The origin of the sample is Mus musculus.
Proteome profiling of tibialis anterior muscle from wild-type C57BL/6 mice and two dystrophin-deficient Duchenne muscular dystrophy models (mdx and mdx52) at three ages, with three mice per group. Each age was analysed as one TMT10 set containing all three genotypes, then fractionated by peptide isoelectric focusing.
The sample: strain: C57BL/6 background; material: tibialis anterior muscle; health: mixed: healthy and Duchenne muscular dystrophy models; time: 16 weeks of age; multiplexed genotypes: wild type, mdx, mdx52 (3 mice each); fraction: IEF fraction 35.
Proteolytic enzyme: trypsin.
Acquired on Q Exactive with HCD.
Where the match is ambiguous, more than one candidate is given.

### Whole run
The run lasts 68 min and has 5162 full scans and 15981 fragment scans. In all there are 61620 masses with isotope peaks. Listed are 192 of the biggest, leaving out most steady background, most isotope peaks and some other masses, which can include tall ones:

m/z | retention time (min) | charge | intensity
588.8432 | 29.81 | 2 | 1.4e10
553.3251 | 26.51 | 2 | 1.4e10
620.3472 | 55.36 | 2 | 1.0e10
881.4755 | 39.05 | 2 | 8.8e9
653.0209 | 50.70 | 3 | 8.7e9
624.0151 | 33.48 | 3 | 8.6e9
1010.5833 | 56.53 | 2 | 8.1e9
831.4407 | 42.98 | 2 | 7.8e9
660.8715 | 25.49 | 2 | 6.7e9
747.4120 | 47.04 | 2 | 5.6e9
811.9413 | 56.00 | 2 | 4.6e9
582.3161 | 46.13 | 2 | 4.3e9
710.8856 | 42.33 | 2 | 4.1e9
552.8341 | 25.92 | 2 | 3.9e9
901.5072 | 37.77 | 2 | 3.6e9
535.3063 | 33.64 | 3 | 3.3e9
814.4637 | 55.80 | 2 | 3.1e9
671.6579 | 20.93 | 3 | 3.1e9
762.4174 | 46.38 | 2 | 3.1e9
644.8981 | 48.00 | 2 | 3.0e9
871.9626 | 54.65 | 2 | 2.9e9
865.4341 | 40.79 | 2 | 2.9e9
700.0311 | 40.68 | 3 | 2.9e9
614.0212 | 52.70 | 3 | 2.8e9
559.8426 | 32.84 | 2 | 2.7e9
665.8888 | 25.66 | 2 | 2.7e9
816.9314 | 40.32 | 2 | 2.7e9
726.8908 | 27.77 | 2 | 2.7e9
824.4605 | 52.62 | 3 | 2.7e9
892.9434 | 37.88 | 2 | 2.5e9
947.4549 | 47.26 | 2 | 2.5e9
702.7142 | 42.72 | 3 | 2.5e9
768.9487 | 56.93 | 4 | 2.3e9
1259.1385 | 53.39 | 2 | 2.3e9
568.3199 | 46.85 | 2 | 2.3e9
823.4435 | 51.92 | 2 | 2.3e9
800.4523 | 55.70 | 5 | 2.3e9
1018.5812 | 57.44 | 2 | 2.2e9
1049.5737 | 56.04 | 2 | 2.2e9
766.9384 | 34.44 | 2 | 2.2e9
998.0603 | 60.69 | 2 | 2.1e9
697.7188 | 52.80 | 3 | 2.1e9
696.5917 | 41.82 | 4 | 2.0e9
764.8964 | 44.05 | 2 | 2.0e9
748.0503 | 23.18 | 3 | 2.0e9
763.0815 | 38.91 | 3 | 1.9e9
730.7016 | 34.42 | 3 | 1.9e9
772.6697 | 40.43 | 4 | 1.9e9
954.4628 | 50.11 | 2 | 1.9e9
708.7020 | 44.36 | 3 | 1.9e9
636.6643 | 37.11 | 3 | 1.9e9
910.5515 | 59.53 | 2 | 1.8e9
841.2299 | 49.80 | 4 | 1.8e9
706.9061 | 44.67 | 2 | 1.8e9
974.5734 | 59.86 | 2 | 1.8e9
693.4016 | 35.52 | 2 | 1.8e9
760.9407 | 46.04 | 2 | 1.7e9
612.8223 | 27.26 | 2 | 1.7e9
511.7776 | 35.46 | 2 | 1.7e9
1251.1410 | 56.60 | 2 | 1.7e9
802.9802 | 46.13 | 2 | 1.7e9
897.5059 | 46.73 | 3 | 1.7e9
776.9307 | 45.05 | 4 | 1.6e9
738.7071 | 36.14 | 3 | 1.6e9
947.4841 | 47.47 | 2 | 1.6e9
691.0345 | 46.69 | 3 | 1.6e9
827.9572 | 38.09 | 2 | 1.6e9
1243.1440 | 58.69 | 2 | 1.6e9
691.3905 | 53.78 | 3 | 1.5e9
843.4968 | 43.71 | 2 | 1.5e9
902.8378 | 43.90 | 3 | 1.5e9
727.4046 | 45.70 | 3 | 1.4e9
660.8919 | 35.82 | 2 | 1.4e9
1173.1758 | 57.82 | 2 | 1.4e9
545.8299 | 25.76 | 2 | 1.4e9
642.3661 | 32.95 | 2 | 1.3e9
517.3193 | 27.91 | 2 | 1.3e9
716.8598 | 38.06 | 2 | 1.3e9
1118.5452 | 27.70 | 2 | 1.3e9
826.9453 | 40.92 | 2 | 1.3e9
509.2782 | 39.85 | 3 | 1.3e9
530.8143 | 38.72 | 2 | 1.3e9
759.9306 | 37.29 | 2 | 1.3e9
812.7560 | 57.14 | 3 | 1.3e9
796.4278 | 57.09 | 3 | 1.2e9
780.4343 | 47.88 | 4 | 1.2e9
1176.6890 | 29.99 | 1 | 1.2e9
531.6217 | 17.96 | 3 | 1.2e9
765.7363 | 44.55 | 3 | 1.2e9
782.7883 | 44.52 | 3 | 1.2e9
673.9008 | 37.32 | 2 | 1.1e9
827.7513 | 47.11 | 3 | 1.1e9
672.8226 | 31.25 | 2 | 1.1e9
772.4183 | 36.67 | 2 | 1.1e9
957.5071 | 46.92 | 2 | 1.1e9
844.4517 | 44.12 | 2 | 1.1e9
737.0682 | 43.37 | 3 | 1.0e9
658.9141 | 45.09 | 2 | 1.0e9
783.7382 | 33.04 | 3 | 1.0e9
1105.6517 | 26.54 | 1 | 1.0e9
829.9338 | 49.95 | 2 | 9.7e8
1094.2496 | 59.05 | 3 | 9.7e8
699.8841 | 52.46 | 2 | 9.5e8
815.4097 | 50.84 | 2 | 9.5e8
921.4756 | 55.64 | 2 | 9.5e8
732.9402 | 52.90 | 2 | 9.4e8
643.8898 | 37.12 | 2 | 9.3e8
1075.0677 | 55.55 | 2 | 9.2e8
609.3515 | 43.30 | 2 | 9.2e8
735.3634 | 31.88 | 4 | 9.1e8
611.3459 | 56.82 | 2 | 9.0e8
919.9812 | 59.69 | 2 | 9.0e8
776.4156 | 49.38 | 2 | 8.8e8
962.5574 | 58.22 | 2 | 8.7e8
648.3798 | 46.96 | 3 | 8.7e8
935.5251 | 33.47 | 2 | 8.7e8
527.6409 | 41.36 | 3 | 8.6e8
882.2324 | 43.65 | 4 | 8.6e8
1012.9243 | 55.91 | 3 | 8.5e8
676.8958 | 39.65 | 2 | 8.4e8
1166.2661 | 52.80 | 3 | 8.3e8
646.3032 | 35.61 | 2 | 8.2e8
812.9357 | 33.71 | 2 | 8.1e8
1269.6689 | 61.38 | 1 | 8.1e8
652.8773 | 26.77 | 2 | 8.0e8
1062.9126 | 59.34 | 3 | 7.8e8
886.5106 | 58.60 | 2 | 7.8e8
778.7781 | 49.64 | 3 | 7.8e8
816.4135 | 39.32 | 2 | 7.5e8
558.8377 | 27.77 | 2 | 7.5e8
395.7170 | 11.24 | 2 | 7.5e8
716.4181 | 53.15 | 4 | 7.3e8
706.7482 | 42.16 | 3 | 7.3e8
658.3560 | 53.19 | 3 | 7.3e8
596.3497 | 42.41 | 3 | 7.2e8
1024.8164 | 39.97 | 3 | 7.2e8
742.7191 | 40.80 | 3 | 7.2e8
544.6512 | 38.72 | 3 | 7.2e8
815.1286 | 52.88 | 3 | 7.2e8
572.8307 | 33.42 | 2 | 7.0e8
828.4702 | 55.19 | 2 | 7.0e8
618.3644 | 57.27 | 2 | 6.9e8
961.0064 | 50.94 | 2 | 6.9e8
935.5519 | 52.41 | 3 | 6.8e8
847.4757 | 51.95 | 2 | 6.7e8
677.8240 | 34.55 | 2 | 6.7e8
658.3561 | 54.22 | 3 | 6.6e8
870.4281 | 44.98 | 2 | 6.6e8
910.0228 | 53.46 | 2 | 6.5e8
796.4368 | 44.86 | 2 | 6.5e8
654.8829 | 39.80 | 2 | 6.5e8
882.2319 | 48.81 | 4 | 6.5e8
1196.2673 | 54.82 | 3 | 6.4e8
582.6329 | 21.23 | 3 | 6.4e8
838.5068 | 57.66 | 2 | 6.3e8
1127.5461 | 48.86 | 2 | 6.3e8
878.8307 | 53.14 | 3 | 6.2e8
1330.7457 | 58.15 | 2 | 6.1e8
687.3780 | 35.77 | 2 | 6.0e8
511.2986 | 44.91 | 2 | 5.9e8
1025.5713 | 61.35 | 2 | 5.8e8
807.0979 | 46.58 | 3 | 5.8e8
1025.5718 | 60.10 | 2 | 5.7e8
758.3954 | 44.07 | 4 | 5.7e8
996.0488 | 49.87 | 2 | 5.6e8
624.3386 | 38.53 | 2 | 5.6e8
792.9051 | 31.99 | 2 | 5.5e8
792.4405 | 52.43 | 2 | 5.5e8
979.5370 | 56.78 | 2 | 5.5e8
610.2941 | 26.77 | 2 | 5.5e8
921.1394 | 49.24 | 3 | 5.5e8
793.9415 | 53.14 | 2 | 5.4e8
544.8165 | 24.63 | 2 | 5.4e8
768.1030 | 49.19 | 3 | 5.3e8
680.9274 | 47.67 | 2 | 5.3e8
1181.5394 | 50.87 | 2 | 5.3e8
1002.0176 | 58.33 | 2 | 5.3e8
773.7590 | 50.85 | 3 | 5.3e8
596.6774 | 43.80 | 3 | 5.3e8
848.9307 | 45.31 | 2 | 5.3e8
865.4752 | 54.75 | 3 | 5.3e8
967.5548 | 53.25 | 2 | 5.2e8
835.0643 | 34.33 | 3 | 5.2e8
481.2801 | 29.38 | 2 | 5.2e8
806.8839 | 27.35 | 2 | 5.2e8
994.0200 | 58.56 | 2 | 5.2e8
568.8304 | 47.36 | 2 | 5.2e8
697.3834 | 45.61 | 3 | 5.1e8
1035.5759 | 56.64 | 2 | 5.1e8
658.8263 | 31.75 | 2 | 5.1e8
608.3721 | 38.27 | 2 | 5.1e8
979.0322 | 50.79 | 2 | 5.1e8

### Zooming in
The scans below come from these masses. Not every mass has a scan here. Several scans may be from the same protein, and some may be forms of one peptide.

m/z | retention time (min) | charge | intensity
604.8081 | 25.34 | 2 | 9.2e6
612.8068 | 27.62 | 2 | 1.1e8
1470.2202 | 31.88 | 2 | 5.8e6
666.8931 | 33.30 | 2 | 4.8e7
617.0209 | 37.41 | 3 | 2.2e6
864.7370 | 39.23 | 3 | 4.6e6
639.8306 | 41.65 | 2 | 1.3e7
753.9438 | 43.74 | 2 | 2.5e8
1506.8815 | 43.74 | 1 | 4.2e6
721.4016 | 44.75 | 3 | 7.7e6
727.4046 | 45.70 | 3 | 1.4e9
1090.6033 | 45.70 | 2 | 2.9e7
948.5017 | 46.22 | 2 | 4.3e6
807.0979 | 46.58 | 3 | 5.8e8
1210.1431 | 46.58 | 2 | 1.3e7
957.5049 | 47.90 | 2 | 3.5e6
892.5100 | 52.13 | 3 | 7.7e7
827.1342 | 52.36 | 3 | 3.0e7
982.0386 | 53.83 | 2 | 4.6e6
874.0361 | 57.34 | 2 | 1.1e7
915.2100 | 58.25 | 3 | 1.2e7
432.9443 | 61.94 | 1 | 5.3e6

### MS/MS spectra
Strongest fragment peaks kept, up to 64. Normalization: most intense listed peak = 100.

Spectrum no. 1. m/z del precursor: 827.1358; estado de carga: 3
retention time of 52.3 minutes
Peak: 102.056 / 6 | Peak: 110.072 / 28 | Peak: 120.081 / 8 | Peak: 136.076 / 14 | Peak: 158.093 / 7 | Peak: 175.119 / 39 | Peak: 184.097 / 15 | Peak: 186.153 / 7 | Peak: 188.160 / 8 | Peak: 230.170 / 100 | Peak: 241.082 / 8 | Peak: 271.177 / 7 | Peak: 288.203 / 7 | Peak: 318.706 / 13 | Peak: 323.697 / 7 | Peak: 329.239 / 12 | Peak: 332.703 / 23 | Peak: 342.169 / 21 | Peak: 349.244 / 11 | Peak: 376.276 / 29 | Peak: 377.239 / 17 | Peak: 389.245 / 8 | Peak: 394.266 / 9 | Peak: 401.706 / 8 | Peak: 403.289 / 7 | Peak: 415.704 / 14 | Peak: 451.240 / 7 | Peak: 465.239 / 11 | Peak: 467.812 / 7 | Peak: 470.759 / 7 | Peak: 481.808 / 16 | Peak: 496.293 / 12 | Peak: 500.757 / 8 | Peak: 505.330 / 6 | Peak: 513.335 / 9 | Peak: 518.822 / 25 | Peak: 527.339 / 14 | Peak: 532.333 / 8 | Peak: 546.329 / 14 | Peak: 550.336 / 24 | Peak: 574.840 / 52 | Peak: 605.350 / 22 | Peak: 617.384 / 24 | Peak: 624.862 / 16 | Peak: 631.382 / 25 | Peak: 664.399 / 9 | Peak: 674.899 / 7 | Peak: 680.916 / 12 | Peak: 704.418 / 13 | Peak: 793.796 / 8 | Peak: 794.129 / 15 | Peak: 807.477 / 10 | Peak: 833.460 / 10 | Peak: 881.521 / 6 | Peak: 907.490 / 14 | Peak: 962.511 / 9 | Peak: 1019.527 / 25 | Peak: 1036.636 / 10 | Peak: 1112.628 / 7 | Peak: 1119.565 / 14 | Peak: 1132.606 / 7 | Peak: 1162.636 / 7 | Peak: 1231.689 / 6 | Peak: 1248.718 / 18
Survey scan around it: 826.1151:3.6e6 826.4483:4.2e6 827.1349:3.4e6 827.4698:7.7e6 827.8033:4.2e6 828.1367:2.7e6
First choice: (+229.16)-FK(+229.16)VEEGIVPDK(+100.02)EYVLR - fairly confident, 90%
Assigned peaks:
230.170,intact tag
574.840,b6 2+
175.119,y1
631.382,b7 2+
550.336,y4
377.239,b1
481.808,b4 2+
1119.565,y8
907.490,y6
546.329,b5 2+
136.076,immonium Y
680.916,b8 2+
349.244,a1
120.081,immonium F
158.093,y1-NH3
288.203,y2
271.177,y2-NH3
102.056,immonium E

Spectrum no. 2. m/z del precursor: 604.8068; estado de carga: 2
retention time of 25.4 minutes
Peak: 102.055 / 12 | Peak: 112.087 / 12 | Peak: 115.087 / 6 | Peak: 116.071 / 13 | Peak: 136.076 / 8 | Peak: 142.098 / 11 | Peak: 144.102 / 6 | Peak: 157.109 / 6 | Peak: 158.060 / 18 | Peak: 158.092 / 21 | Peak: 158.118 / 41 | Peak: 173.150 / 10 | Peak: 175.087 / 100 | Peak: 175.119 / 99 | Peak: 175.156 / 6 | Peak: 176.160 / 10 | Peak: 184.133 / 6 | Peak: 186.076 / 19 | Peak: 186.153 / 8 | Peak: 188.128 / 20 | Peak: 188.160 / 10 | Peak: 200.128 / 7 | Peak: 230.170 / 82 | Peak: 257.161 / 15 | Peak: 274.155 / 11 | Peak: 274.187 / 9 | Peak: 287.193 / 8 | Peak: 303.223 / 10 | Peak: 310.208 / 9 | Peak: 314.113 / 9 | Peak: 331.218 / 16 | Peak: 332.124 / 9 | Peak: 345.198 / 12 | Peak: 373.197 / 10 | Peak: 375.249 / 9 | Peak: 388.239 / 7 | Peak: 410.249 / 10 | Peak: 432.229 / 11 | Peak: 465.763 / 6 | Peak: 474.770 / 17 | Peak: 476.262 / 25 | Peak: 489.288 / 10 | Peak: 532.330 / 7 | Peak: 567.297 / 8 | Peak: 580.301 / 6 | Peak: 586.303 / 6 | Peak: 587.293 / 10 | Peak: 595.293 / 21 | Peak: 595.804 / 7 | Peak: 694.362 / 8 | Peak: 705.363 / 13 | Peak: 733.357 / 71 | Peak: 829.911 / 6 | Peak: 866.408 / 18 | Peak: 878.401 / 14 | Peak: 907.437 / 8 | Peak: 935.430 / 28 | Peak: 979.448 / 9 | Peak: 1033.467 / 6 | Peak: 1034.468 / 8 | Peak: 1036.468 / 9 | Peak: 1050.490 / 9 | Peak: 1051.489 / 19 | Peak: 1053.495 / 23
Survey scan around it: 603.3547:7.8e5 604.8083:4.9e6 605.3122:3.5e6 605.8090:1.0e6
First choice: (+229.16)-TGTDEW(+15.99)VR - fairly confident, 90%
Assigned peaks:
175.119,y1
230.170,intact tag
733.357,b5
935.430,b6
476.262,y3
158.092,y1-NH3
331.218,b1
257.161,y2-NH3
878.401,y7
705.363,a5
112.087,immonium R-NH3
102.055,immonium E
489.288,b3
303.223,a1
587.293,y4-H2O
274.187,y2
907.437,a6
595.804,precursor-H2O 2+
388.239,b2
157.109,y1-H2O
586.303,b4-H2O

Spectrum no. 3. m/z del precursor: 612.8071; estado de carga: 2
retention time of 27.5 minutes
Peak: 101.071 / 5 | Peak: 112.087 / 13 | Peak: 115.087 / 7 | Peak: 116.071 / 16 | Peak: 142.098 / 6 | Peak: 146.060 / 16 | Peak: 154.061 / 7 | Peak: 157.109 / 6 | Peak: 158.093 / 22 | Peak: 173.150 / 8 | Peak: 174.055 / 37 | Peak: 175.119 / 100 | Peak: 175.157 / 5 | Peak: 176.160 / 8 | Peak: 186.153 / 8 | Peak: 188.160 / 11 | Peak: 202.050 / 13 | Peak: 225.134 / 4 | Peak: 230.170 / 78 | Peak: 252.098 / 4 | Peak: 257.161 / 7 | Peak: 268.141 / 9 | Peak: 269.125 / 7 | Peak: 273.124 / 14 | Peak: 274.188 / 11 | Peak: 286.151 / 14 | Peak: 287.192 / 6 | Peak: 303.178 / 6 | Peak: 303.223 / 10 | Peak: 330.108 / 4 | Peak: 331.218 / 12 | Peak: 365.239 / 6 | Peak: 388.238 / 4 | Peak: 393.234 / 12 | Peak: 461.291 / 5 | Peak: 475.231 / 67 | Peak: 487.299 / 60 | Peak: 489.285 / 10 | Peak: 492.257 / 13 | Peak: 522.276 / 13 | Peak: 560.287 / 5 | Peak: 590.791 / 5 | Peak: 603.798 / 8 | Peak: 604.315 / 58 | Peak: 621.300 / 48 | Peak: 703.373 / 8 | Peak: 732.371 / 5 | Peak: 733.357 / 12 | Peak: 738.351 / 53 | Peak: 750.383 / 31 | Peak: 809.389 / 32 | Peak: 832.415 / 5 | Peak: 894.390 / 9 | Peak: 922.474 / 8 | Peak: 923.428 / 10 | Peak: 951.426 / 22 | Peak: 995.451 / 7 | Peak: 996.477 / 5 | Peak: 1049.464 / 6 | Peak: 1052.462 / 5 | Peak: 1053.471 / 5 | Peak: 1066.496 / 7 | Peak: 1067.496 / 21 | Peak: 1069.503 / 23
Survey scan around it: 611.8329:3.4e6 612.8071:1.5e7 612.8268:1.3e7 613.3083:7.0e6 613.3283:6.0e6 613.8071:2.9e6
Relative to scan 2, the neutral mass is about 16.00 Da heavier. Shared peaks include scan 2's b1, b2, b3, b5, y1 and y2. Moved by the same mass: scan 2's b6 to 951.426, y3 to 492.257, y7 to 894.390.
First choice: (+229.16)-TGTDEW(+31.99)VR - fairly confident, 90%
Assigned peaks:
175.119,y1
230.170,intact tag
475.231,y3-NH3
604.315,b4
621.300,y4
951.426,b6
158.093,y1-NH3
492.257,y3
112.087,immonium R-NH3
331.218,b1
733.357,b5
274.188,y2
923.428,a6
489.285,b3
303.223,a1
894.390,y7
603.798,precursor-H2O 2+
257.161,y2-NH3
157.109,y1-H2O
461.291,a3
388.238,b2

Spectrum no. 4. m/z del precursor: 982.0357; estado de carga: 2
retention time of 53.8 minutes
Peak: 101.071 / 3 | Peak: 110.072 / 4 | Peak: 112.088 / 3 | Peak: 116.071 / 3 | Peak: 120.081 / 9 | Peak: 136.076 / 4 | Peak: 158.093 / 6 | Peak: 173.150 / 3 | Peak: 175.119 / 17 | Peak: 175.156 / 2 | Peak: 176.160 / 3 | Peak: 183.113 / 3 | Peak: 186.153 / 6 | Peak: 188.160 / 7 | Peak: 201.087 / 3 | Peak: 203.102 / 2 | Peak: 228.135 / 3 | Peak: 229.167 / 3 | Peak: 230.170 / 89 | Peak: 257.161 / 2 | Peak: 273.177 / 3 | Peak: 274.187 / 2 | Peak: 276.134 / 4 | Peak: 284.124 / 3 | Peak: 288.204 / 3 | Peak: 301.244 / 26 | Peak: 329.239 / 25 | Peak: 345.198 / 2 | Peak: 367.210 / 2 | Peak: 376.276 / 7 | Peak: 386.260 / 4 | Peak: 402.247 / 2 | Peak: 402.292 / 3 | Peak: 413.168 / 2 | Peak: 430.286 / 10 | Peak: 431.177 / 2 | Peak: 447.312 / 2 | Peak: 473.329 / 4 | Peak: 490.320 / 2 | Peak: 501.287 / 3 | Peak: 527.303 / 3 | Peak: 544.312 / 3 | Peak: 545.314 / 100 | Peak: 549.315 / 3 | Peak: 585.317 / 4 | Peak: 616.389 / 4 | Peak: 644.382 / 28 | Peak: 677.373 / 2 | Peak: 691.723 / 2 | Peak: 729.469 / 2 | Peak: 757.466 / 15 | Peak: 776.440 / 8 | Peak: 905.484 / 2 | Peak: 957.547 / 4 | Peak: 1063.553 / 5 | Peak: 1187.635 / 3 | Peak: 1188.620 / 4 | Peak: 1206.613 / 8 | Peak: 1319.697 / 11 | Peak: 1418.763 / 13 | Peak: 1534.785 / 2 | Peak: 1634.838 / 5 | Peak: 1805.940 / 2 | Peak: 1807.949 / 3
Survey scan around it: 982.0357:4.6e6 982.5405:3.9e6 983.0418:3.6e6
First choice: (+229.16)-VTDVIE(+14.02)GTEVQFQVR - fairly confident, 90%
Assigned peaks:
545.314,b3
230.170,intact tag
644.382,b4
301.244,a1
329.239,b1
175.119,y1
757.466,b5
1418.763,y12
1319.697,y11
430.286,b2
120.081,immonium F
776.440,y6
1206.613,y10
158.093,y1-NH3
1063.553,y9
1634.838,y14
616.389,a4
957.547,b7
276.134,internal QF
201.087,internal E(+14.02)G
402.292,a2
112.088,immonium R-NH3
1187.635,b9
549.315,y4
228.135,internal VQ
527.303,b3-H2O
101.071,immonium Q
677.373,y5
274.187,y2
257.161,y2-NH3
402.247,y3
905.484,y7
729.469,a5
431.177,internal E(+14.02)GTE

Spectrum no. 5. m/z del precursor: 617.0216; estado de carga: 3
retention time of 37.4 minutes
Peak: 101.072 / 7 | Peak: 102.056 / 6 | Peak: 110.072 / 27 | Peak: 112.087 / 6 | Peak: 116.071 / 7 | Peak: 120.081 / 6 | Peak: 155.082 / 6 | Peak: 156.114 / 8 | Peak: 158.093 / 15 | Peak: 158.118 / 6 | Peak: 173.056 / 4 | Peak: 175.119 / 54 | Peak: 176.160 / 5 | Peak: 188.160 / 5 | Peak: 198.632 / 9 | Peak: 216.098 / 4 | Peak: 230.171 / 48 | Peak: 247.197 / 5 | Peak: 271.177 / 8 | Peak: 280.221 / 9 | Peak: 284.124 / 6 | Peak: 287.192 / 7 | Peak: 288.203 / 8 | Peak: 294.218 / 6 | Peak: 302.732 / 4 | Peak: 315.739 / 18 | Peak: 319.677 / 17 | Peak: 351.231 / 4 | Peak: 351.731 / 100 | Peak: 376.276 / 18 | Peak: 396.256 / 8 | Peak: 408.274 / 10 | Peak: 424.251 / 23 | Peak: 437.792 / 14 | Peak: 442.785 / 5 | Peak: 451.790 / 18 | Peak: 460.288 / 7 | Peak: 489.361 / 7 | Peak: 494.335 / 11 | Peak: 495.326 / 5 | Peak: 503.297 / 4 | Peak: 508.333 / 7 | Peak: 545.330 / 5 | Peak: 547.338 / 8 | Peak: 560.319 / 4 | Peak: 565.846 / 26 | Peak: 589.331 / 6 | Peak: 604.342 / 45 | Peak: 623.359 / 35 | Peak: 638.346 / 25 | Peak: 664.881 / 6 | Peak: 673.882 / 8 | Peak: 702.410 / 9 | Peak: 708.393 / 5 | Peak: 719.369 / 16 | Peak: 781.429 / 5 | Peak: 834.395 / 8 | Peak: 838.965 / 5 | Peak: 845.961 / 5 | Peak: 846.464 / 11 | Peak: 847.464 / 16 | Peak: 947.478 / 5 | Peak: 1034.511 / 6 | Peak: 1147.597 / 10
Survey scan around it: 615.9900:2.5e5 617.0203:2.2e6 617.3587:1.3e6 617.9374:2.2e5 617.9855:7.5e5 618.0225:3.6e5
First choice: (+229.16)-K(+229.16)DLSIDDTSQIR - confident, 99%
Assigned peaks:
351.731,b2 2+
175.119,y1
230.171,intact tag
604.342,y5
623.359,b7 2+
565.846,b6 2+
451.790,b4 2+
719.369,y6
158.093,y1-NH3
408.274,b3 2+
1147.597,y10
834.395,y7
673.882,b8 2+
271.177,y2-NH3
288.203,y2
508.333,b5 2+
101.072,immonium Q
112.087,immonium R-NH3
1034.511,y9
664.881,b8-H2O 2+
294.218,b1 2+
708.393,b9-H2O 2+
442.785,b4-H2O 2+
781.429,b10 2+
947.478,y8
503.297,y4
216.098,internal SQ

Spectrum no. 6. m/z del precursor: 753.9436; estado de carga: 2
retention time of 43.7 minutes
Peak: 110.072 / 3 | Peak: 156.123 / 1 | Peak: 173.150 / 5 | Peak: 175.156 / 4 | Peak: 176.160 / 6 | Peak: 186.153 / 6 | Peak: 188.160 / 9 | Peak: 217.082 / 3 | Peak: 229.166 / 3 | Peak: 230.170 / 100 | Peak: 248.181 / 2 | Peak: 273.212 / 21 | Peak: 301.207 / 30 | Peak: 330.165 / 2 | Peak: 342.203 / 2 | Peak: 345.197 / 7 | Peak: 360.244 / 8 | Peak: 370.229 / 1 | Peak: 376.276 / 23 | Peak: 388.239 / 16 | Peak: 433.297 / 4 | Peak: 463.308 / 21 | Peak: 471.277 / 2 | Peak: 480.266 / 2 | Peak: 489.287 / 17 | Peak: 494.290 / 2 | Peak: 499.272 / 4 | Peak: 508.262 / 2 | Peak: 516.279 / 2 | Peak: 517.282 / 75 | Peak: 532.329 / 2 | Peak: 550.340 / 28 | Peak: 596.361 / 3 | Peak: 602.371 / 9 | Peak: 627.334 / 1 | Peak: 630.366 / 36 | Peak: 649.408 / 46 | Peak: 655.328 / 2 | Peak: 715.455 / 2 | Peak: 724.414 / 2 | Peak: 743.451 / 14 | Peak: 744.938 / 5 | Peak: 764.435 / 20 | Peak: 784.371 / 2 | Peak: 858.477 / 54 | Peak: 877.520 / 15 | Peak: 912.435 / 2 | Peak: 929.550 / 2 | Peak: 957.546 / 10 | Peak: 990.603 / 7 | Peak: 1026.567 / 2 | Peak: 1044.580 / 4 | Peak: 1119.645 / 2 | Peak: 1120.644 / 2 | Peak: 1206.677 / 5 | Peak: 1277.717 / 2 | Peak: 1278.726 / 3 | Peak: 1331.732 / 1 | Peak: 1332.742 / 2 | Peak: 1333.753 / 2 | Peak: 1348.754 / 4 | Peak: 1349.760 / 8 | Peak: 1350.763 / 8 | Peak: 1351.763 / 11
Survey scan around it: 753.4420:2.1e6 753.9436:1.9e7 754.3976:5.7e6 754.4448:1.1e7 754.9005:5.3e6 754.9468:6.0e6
First choice: (+229.16)-ASEIIDVSSK(+229.16) - confident, 99%
Assigned peaks:
230.170,intact tag
517.282,b3
858.477,b6
649.408,y4
630.366,b4
301.207,b1
550.340,y3
376.276,y1
273.212,a1
463.308,y2
764.435,y5
489.287,a3
388.239,b2
877.520,y6
743.451,b5
957.546,b7
602.371,a4
360.244,a2
990.603,y7
1206.677,y9
744.938,precursor-H2O 2+
1044.580,b8
499.272,b3-H2O
217.082,internal SE
330.165,internal SEI
715.455,a5
532.329,y3-H2O
929.550,a7
1026.567,b8-H2O
1120.644,y8 M+1
342.203,internal IID
1119.645,y8
370.229,b2-H2O
Probable second peptide in the scan: (+229.16)-DYFEQYGK(+229.16), charge 2, m/z 754.39; its peaks: y2 433.297, b2 508.262, y3 596.361, b3 655.328, y4 724.414, b4 784.371, b5 912.435

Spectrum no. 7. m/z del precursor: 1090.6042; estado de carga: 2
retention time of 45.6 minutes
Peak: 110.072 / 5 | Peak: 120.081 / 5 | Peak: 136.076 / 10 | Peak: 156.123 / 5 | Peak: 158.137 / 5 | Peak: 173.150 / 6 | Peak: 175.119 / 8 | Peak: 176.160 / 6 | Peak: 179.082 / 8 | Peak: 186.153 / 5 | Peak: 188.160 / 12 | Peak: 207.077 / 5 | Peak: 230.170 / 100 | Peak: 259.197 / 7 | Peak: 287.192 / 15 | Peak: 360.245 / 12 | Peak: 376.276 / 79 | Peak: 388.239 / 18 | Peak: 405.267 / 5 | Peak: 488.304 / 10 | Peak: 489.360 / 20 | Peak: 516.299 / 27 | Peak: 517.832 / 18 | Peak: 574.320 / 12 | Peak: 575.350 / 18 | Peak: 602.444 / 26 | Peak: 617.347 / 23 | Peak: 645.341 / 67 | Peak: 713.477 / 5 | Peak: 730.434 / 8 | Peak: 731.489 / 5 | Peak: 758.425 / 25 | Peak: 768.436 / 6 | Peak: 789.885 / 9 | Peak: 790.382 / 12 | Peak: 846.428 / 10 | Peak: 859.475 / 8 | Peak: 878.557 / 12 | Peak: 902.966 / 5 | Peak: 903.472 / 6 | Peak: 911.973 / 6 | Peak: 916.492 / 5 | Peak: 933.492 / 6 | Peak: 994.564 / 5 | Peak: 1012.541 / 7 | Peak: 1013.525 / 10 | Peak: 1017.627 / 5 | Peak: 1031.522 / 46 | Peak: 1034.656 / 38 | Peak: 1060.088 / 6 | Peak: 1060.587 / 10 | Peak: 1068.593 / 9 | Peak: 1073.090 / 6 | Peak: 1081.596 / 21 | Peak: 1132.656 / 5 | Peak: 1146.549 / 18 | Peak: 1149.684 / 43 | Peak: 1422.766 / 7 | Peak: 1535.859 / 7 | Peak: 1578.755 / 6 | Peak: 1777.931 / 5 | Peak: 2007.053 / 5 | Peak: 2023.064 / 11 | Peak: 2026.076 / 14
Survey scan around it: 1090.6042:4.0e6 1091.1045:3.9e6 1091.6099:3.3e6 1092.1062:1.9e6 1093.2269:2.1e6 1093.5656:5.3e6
First choice: (+229.16)-GTQEITGDDRFELIK(+229.16) - confident, 99%
Assigned peaks:
230.170,intact tag
376.276,y1
645.341,b4
1031.522,b8
1149.684,y7
1034.656,y6
516.299,b3
602.444,y3
758.425,b5
617.347,a4
1081.596,precursor-H2O 2+
489.360,y2
388.239,b2
575.350,y7 2+
1146.549,b9
287.192,b1
878.557,y5
360.245,a2
790.382,b12 2+ M+1
488.304,a3
846.428,b13 2+
789.885,b12 2+
730.434,a5
859.475,b6
259.197,a1
1535.859,y11
768.436,y11 2+
1578.755,b12
903.472,b14 2+ M+1
916.492,b7
1017.627,y6-NH3
713.477,y4-H2O
1132.656,y7-NH3
120.081,immonium F
731.489,y4
902.966,b14 2+

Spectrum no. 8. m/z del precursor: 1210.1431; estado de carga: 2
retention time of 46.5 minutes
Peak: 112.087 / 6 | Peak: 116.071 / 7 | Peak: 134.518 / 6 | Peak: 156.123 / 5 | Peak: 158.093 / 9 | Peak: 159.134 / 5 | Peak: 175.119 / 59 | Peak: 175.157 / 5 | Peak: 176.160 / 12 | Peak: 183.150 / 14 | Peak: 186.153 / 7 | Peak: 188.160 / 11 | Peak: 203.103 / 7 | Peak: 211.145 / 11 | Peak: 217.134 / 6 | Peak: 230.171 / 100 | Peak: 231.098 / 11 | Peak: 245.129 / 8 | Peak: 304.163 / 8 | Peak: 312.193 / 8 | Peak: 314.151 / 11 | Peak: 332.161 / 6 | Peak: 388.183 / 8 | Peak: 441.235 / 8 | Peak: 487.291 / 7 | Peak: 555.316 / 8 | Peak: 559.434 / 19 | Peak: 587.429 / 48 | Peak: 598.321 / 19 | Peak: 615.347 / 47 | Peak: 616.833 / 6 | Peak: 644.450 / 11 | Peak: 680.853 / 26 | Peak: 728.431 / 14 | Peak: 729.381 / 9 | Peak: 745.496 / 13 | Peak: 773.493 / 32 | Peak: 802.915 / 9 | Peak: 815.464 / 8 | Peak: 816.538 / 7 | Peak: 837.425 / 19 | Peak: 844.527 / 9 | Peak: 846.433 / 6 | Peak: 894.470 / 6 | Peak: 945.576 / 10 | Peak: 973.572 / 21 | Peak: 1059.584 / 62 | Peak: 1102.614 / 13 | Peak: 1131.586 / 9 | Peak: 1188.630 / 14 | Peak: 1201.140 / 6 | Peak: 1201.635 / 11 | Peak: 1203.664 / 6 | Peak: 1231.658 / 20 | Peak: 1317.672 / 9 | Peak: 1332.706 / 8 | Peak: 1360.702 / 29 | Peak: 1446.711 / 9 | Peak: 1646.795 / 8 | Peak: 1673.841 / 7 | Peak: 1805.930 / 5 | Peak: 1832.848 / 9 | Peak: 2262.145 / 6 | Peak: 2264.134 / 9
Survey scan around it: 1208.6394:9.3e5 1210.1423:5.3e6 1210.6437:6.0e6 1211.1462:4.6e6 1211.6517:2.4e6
First choice: (+229.16)-K(+229.16)GEAEEEEPFSLPLTER - confident, 99%
Assigned peaks:
230.171,intact tag
1059.584,y9
175.119,y1
587.429,b1
615.347,y5
773.493,b3
1360.702,b8
680.853,b8 2+
973.572,b5
1231.658,b7
598.321,y5-NH3
559.434,a1
837.425,b11-H2O 2+
1188.630,y10
183.150,internal LP-CO
728.431,y6
745.496,a3
1102.614,b6
1201.635,precursor-NH3 2+
211.145,internal LP
644.450,b2
231.098,internal TE
314.151,internal PFS-H2O
945.576,a5
1446.711,y12
1317.672,y11
802.915,b10 2+
729.381,b9 2+
844.527,b4
158.093,y1-NH3
1832.848,y16
1332.706,a8
304.163,y2
388.183,y3-NH3
815.464,y7
312.193,internal PLT
441.235,internal PLTE
1646.795,y14
245.129,internal PF
1673.841,b11-H2O
203.103,internal TE-CO
816.538,a4
1201.140,precursor-H2O 2+
112.087,immonium R-NH3
846.433,b11 2+
1203.664,a7
217.134,internal PF-CO
332.161,internal PFS

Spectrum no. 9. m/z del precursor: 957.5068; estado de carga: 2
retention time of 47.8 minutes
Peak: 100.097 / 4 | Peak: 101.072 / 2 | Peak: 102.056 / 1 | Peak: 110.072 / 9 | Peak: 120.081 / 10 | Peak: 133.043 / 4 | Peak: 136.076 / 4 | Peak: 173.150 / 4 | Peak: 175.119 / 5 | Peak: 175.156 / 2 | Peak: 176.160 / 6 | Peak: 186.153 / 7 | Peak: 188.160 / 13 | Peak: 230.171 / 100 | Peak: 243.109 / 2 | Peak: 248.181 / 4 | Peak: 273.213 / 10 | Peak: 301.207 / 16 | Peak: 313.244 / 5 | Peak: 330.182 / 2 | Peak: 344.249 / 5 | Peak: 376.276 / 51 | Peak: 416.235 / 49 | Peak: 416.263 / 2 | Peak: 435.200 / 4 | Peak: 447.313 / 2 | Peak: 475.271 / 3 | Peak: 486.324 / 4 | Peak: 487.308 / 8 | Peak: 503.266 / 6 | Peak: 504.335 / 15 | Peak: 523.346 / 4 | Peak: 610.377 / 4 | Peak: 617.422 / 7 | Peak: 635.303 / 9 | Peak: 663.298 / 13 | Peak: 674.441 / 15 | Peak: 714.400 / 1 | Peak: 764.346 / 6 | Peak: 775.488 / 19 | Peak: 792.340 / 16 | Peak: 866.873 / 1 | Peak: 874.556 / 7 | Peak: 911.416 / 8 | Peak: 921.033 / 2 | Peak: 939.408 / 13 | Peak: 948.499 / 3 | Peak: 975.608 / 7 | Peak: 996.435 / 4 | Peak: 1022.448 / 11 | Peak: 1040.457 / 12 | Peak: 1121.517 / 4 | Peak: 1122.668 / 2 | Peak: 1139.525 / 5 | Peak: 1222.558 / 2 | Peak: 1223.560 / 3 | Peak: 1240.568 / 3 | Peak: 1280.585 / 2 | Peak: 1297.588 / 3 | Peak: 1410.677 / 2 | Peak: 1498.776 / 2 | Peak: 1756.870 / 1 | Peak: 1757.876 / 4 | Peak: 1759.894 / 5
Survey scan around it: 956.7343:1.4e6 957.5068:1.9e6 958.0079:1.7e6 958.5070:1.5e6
First choice: (+229.16)-ADSC(+57.02)EFTVTGLQK(+229.16) - confident, 99%
Assigned peaks:
230.171,intact tag
376.276,y1
416.235,b2
775.488,y5
301.207,b1
792.340,b5
504.335,y2
674.441,y4
663.298,b4
939.408,b6
1040.457,b7
1022.448,b7-H2O
273.213,a1
120.081,immonium F
635.303,a4
911.416,a6
487.308,y2-NH3
874.556,y6
617.422,y3
975.608,y7
503.266,b3
764.346,a5
1139.525,b8
486.324,y2-H2O
1121.517,b8-H2O
133.043,immonium C(cam)
475.271,a3
1240.568,b9
948.499,precursor-H2O 2+
1297.588,b10
1223.560,b9-H2O M+1
1122.668,y8
1498.776,y11
101.072,immonium Q
1222.558,b9-H2O
1410.677,b11
102.056,immonium E

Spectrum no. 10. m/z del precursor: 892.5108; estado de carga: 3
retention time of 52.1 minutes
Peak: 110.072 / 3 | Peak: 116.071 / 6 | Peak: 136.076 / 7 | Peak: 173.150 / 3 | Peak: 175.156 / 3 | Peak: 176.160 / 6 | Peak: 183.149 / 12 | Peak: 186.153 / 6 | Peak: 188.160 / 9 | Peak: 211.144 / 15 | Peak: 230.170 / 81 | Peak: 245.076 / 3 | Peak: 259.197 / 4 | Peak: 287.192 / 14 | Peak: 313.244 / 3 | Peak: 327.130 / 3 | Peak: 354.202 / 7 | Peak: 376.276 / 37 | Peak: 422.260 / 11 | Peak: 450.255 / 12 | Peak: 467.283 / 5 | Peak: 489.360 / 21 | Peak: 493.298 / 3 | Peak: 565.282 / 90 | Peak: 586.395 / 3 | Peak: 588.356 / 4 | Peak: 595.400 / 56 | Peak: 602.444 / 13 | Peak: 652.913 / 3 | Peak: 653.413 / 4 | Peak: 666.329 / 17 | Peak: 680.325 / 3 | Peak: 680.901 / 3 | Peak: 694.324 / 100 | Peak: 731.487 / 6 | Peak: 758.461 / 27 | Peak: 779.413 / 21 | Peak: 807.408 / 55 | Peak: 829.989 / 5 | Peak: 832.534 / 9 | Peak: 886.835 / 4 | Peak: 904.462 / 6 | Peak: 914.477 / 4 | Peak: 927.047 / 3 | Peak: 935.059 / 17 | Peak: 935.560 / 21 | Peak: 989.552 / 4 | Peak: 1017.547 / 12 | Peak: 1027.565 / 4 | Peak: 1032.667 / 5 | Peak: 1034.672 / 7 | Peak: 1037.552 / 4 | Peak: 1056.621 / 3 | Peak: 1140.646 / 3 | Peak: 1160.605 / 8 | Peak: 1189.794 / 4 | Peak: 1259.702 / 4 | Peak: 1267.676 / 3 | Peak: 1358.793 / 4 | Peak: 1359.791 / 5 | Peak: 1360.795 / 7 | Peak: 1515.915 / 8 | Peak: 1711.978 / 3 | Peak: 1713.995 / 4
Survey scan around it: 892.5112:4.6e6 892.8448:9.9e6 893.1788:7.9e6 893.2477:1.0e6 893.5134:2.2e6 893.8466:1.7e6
First choice: (+229.16)-GYDEIPLE(+14.02)PNDK(+229.16)TEILK(+229.16) - fairly confident, 90%
Assigned peaks:
694.324,b4
565.282,b3
230.170,intact tag
595.400,y6 2+
807.408,b5
376.276,y1
758.461,y9 2+
489.360,y2
935.560,y12 2+ M+1
779.413,a5
666.329,a4
935.059,y12 2+
211.144,internal IP
287.192,b1
602.444,y3
1017.547,b7
183.149,internal IP-CO
450.255,b2
422.260,a2
832.534,y5
1160.605,b8
1515.915,y9
354.202,internal PLE(+14.02)
136.076,immonium Y
731.487,y4
904.462,b6
467.283,internal IPLE(+14.02)
829.989,y10 2+
1189.794,y6
259.197,a1
914.477,internal PNDK(+229.16)TE
886.835,precursor-NH3 3+
653.413,y7 2+ M+1
588.356,internal K(+229.16)TE
989.552,a7
652.913,y7 2+
245.076,internal DE
327.130,internal PND
680.325,internal PLE(+14.02)PND
586.395,y6-H2O 2+

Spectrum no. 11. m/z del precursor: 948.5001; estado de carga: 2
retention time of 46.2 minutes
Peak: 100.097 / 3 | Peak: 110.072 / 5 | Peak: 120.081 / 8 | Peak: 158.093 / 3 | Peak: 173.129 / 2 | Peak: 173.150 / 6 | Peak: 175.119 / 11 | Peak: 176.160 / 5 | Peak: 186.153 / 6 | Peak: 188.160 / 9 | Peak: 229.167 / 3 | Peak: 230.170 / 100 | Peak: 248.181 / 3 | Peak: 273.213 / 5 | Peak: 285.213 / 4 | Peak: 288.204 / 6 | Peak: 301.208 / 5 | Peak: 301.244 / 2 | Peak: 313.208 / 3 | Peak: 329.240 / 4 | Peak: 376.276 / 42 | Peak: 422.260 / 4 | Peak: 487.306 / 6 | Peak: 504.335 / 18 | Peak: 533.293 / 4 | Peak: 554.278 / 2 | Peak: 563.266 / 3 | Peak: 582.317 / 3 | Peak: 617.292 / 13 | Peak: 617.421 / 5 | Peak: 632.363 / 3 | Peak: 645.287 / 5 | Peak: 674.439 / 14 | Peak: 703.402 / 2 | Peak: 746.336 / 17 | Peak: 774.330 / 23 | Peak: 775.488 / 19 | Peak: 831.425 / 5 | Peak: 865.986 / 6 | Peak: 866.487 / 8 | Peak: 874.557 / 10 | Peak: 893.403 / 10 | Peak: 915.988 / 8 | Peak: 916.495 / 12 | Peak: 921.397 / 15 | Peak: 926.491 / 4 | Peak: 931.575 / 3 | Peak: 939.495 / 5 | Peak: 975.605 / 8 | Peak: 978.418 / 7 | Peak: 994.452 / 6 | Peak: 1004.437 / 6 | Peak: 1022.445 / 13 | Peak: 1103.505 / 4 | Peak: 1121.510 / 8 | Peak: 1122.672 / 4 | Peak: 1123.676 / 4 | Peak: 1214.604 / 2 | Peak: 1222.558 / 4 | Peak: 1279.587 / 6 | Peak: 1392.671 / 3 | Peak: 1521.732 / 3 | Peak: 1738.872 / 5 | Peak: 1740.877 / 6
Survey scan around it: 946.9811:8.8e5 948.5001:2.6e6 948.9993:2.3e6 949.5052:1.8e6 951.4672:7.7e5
Compared with scan 9, this peptide measures about 18.01 Da lighter. The peaks in common include that scan's y1, y2, y3, y4, y5, y6, y7 and y8. Moved by the same mass: scan 9's b4 to 645.287, b5 to 774.330, b6 to 921.397, b7 to 1022.445, b8 to 1121.510.
First choice: (+229.16)-AD(-18.01)SC(+57.02)EFTVTGLQK(+229.16) - leaning, 75%; else (+229.16)-ADS(-18.01)C(+57.02)EFTVTGLQK(+229.16) - doubtful, 10%
Positional isomers that this scan does not fully resolve.
Assigned peaks for the first candidate:
230.170,intact tag
376.276,y1
774.330,b5
775.488,y5
504.335,y2
746.336,a5
921.397,b6
674.439,y4
617.292,a4
1022.445,b7
893.403,a6
874.557,y6
975.605,y7
1121.510,b8
120.081,immonium F
487.306,y2-NH3
1279.587,b10
1004.437,b7-H2O
994.452,a7
273.213,a1
645.287,b4
301.208,b1
939.495,precursor-H2O 2+
617.421,y3
1222.558,b9
1103.505,b8-H2O
1123.676,y8 M+1
1122.672,y8
1392.671,b11

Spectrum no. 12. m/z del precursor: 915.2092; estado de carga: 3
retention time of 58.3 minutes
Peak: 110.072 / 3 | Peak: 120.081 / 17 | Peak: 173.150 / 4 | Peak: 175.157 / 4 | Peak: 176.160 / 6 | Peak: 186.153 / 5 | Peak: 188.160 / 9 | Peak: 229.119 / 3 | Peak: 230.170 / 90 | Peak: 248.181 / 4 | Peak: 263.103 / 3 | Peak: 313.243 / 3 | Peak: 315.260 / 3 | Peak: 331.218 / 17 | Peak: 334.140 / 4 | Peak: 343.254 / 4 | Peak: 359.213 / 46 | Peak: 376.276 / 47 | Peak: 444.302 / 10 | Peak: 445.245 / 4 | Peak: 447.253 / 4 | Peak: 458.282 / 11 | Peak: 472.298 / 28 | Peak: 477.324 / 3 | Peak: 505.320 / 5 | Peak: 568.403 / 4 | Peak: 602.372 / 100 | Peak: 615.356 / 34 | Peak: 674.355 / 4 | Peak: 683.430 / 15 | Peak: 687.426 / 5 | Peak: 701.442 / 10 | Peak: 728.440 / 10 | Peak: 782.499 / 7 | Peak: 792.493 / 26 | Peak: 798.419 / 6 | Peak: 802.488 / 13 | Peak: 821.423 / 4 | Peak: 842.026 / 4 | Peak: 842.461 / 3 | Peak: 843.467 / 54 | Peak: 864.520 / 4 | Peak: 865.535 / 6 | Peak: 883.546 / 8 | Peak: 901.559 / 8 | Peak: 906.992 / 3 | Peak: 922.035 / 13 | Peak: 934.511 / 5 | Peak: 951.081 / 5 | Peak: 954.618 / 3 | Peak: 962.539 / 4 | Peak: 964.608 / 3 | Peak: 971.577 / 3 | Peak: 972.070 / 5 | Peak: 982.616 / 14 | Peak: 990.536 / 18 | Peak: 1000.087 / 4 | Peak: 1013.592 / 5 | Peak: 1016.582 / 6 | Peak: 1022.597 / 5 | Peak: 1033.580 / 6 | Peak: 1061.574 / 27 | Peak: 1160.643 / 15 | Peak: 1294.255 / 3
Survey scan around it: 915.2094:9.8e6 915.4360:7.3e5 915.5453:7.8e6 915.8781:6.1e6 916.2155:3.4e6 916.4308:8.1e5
First choice: (+229.16)-EIE(+14.02)LDFAVPLK(+229.16)DVTVPEK(+229.16) - fairly confident, 90%
Assigned peaks:
602.372,y3
230.170,intact tag
843.467,b5
376.276,y1
359.213,b1
615.356,b3
472.298,b2
1061.574,b7
792.493,y10 2+
990.536,b6
331.218,a1
120.081,immonium F
683.430,y4-H2O
1160.643,b8
922.035,b12 2+
802.488,y5
728.440,b4
444.302,a2
701.442,y4
883.546,y6-H2O
901.559,y6
782.499,internal PLK(+229.16)DV
1016.582,y7
1033.580,a7
687.426,y8 2+
972.070,b13 2+ M+1
505.320,y2
951.081,y13 2+
842.026,y11 2+
1000.087,y14-NH3 2+
568.403,internal PLK(+229.16)
962.539,a6
334.140,internal DFA
864.520,b11 2+
971.577,b13 2+
263.103,internal DF
229.119,internal LD

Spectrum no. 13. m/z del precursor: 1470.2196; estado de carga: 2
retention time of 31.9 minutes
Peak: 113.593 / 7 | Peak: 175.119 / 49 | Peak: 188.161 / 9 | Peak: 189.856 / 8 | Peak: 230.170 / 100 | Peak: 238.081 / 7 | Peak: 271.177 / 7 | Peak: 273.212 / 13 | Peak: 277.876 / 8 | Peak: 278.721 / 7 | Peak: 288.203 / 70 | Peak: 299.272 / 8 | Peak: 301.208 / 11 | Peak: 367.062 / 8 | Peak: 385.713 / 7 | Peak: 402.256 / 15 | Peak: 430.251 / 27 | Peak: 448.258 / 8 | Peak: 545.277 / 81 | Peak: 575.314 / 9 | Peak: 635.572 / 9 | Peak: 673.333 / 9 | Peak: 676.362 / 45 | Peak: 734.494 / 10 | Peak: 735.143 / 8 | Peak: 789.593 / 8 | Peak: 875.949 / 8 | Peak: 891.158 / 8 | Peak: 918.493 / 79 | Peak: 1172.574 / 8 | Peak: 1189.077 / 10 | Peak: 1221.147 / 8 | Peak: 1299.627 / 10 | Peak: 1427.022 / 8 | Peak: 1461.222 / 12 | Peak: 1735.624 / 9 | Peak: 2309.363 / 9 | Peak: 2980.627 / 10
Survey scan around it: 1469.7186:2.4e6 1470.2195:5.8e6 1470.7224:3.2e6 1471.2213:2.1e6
First choice: (+229.16)-AEDQGQYTC(+57.02)K(+229.16)HEDLETSAELR at M+1 - confident, 99%
Assigned peaks:
230.170,intact tag
545.277,b3
918.493,y8
288.203,y2
175.119,y1
676.362,y6
430.251,b2
402.256,a2
273.212,a1
301.208,b1
1189.077,y18-NH3 2+
1299.627,y11
673.333,b4
575.314,y5
271.177,y2-NH3

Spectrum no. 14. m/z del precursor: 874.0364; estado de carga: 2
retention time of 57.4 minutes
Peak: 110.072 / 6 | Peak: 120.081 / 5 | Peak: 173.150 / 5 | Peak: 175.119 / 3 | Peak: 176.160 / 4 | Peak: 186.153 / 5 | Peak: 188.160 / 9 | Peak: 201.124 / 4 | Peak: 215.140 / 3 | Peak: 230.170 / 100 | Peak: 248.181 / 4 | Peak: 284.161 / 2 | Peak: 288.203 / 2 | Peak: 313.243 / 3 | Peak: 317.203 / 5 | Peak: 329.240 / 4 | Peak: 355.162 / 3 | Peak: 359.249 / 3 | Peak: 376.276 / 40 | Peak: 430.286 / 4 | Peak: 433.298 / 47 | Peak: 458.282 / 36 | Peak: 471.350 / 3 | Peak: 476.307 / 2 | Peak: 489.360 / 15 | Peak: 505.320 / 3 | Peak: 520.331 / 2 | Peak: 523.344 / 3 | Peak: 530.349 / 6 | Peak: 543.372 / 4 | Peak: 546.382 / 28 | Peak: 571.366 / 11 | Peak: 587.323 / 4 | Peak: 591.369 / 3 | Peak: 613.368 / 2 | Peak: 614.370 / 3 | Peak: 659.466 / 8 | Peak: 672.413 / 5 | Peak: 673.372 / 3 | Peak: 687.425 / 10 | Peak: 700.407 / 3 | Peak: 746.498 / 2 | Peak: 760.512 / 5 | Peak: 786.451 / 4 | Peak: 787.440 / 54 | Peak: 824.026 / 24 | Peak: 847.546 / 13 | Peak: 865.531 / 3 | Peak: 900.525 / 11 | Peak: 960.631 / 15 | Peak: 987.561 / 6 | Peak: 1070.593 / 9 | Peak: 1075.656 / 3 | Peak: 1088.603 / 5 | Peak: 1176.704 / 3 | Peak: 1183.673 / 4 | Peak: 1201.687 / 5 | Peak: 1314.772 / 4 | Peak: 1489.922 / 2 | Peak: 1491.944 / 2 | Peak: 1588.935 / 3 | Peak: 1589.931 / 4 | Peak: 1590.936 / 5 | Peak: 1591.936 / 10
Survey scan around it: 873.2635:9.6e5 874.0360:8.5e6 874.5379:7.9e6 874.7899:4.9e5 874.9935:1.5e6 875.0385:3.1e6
First choice: (+229.16)-K(+100.02)LTDISTIIGK(+229.16) - fairly confident, 90%
Assigned peaks:
230.170,intact tag
787.440,b4
433.298,y2
376.276,y1
458.282,b1
546.382,y3
960.631,y7
847.546,y6
571.366,b2
900.525,b5
1070.593,b7-H2O
659.466,y4
987.561,b6
1088.603,b7
672.413,b3
760.512,y5
1201.687,b8
1183.673,b8-H2O
543.372,a2
1314.772,b9
201.124,internal IS
430.286,a1
1176.704,y9
1075.656,y8
359.249,y1-NH3
215.140,internal LT

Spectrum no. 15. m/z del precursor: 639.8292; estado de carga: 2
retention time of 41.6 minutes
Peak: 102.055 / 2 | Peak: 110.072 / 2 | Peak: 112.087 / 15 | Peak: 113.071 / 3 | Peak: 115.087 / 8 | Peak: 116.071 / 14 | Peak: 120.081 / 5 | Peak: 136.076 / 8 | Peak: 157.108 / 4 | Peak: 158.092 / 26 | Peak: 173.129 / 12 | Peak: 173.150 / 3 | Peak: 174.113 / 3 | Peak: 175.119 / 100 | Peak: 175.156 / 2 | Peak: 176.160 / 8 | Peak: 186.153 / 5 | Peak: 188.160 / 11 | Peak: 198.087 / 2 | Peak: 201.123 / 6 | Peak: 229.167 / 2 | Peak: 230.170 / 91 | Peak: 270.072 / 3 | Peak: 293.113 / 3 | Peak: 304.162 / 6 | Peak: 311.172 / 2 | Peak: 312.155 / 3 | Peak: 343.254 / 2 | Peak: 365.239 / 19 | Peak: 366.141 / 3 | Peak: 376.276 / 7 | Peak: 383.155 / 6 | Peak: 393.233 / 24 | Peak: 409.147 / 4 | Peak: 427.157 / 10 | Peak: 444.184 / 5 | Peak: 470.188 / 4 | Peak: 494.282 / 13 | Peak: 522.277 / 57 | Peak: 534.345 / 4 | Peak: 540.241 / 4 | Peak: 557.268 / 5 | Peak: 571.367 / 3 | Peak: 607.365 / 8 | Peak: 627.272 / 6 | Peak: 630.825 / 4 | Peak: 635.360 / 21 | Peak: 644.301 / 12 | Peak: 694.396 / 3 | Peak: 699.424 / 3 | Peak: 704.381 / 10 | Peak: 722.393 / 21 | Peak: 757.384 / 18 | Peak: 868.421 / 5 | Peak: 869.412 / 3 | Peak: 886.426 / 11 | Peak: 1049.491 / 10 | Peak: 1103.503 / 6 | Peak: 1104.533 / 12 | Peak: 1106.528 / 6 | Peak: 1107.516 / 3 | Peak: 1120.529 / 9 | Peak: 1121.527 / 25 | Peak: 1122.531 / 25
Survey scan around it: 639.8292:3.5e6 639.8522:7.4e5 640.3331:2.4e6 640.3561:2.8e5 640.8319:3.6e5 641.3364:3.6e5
First choice: (+229.16)-YEISID(-18.01)GDR - tentative, 45%; else (+229.16)-YEISIDGD(-18.01)R - tentative, 45%
Positional isomers that this scan does not fully resolve.
Assigned peaks for the first candidate:
175.119,y1
230.170,intact tag
522.277,b2
158.092,y1-NH3
393.233,b1
722.393,b4
635.360,b3
365.239,a1
757.384,y7
112.087,immonium R-NH3
494.282,a2
644.301,y6
1104.533,b8
173.129,internal IS-CO
886.426,y8
427.157,y4-NH3
704.381,b4-H2O
136.076,immonium Y
607.365,a3
627.272,y6-NH3
201.123,internal IS
383.155,internal ID(-18.01)GD
444.184,y4
557.268,y5
868.421,y8-H2O
157.108,y1-H2O
540.241,y5-NH3
630.825,precursor-H2O 2+
270.072,internal D(-18.01)GD
694.396,a4
102.055,immonium E

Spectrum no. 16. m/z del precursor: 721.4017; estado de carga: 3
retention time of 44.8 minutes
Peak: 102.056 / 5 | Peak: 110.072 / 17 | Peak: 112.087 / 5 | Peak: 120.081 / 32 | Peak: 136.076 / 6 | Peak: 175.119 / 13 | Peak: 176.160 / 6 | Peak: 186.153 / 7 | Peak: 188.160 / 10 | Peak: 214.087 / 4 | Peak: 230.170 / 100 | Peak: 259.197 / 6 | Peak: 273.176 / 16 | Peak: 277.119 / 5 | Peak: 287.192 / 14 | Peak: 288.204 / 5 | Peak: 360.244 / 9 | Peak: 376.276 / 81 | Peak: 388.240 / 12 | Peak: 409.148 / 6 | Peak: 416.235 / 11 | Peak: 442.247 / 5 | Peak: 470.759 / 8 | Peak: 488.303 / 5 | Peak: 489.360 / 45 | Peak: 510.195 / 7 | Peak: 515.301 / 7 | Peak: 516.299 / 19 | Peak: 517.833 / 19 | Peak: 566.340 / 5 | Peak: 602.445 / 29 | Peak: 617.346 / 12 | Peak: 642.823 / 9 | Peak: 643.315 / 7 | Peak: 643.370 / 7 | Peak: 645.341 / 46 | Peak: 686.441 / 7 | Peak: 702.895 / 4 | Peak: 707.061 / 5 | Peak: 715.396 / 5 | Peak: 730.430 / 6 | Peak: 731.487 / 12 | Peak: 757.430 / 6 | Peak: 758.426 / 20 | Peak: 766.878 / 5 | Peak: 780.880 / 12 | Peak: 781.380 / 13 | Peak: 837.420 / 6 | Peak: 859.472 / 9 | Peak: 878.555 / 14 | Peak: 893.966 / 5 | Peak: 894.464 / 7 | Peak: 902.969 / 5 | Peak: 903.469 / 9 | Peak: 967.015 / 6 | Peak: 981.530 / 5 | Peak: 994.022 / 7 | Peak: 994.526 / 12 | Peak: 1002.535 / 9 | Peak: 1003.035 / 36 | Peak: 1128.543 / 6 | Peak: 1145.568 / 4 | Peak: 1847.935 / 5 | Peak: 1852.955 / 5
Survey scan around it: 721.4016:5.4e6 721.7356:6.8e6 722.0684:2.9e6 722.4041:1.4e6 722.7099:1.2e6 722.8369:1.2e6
Relative to scan 7, this peptide measures about 18.01 Da lighter. Shared peaks include scan 7's b4, b5, b6, y1, y2, y3, y4 and y5. Shifted by that mass, divided by the ion's charge: that scan's b9 to 1128.543, b12 2+ to 780.880, b13 2+ to 837.420, b14 2+ to 893.966, y7 2+ to 566.340.
First choice: (+229.16)-GTQEITGDD(-18.01)RFELIK(+229.16) - leaning, 80%; else (+229.16)-GTQEITGD(-18.01)DRFELIK(+229.16) - doubtful, 5%
Positional isomers that this scan does not fully resolve.
Assigned peaks for the first candidate:
230.170,intact tag
376.276,y1
645.341,b4
489.360,y2
120.081,immonium F
602.445,y3
758.426,b5
516.299,b3
517.833,y6 2+
287.192,b1
878.555,y5
781.380,b12 2+ M+1
617.346,a4
780.880,b12 2+
388.240,b2
731.487,y4
642.823,b10 2+
859.472,b6
360.244,a2
894.464,b14 2+ M+1
1128.543,b9
259.197,a1
730.430,a5
837.420,b13 2+
102.056,immonium E
893.966,b14 2+
277.119,internal FE
112.087,immonium R-NH3
715.396,precursor-H2O 3+
488.303,a3
566.340,y7 2+
702.895,y10 2+

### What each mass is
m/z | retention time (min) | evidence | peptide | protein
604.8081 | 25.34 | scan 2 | (+229.16)-TGTDEW(+15.99)VR | Ttn
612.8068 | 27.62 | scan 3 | (+229.16)-TGTDEW(+31.99)VR | Ttn
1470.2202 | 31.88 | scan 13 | (+229.16)-AEDQGQYTC(+57.02)K(+229.16)HEDLETSAELR at M+1 | Ttn
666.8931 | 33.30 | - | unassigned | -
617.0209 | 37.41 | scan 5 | (+229.16)-K(+229.16)DLSIDDTSQIR | Ttn
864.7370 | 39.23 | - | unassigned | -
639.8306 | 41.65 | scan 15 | (+229.16)-YEISID(-18.01)GDR (site uncertain) | Ttn
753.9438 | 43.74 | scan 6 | (+229.16)-ASEIIDVSSK(+229.16) | Ttn
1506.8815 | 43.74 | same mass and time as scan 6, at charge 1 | (+229.16)-ASEIIDVSSK(+229.16) | Ttn
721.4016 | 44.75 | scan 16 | (+229.16)-GTQEITGDD(-18.01)RFELIK(+229.16) (site uncertain) | Ttn
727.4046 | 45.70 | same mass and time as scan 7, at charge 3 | (+229.16)-GTQEITGDDRFELIK(+229.16) | Ttn
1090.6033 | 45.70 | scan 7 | (+229.16)-GTQEITGDDRFELIK(+229.16) | Ttn
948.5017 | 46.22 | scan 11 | (+229.16)-AD(-18.01)SC(+57.02)EFTVTGLQK(+229.16) (site uncertain) | Ttn
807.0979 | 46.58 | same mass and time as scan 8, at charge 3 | (+229.16)-K(+229.16)GEAEEEEPFSLPLTER | Ttn
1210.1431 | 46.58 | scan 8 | (+229.16)-K(+229.16)GEAEEEEPFSLPLTER | Ttn
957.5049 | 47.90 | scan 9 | (+229.16)-ADSC(+57.02)EFTVTGLQK(+229.16) | Ttn
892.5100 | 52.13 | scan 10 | (+229.16)-GYDEIPLE(+14.02)PNDK(+229.16)TEILK(+229.16) | Ttn
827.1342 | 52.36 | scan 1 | (+229.16)-FK(+229.16)VEEGIVPDK(+100.02)EYVLR | Ttn
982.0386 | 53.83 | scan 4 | (+229.16)-VTDVIE(+14.02)GTEVQFQVR | Ttn
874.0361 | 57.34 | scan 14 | (+229.16)-K(+100.02)LTDISTIIGK(+229.16) | Ttn
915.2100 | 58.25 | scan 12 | (+229.16)-EIE(+14.02)LDFAVPLK(+229.16)DVTVPEK(+229.16) | Ttn
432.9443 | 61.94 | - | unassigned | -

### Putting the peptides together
- Scans 1, 2, 3, 4, 5, 6, 7, 8, 9, 10, 11, 12, 13, 14, 15 and 16: 13 peptides of Titin (Ttn, A2ASS6). These scans cover residues 8385-8395, 9591-9599, 9696-9716, 9912-9921, 13130-13146, 13272-13289, 13664-13678, 13777-13788, 14932-14944, 15814-15821, 16034-16048, 16133-16148 and 16526-16542 of its 35213 residues.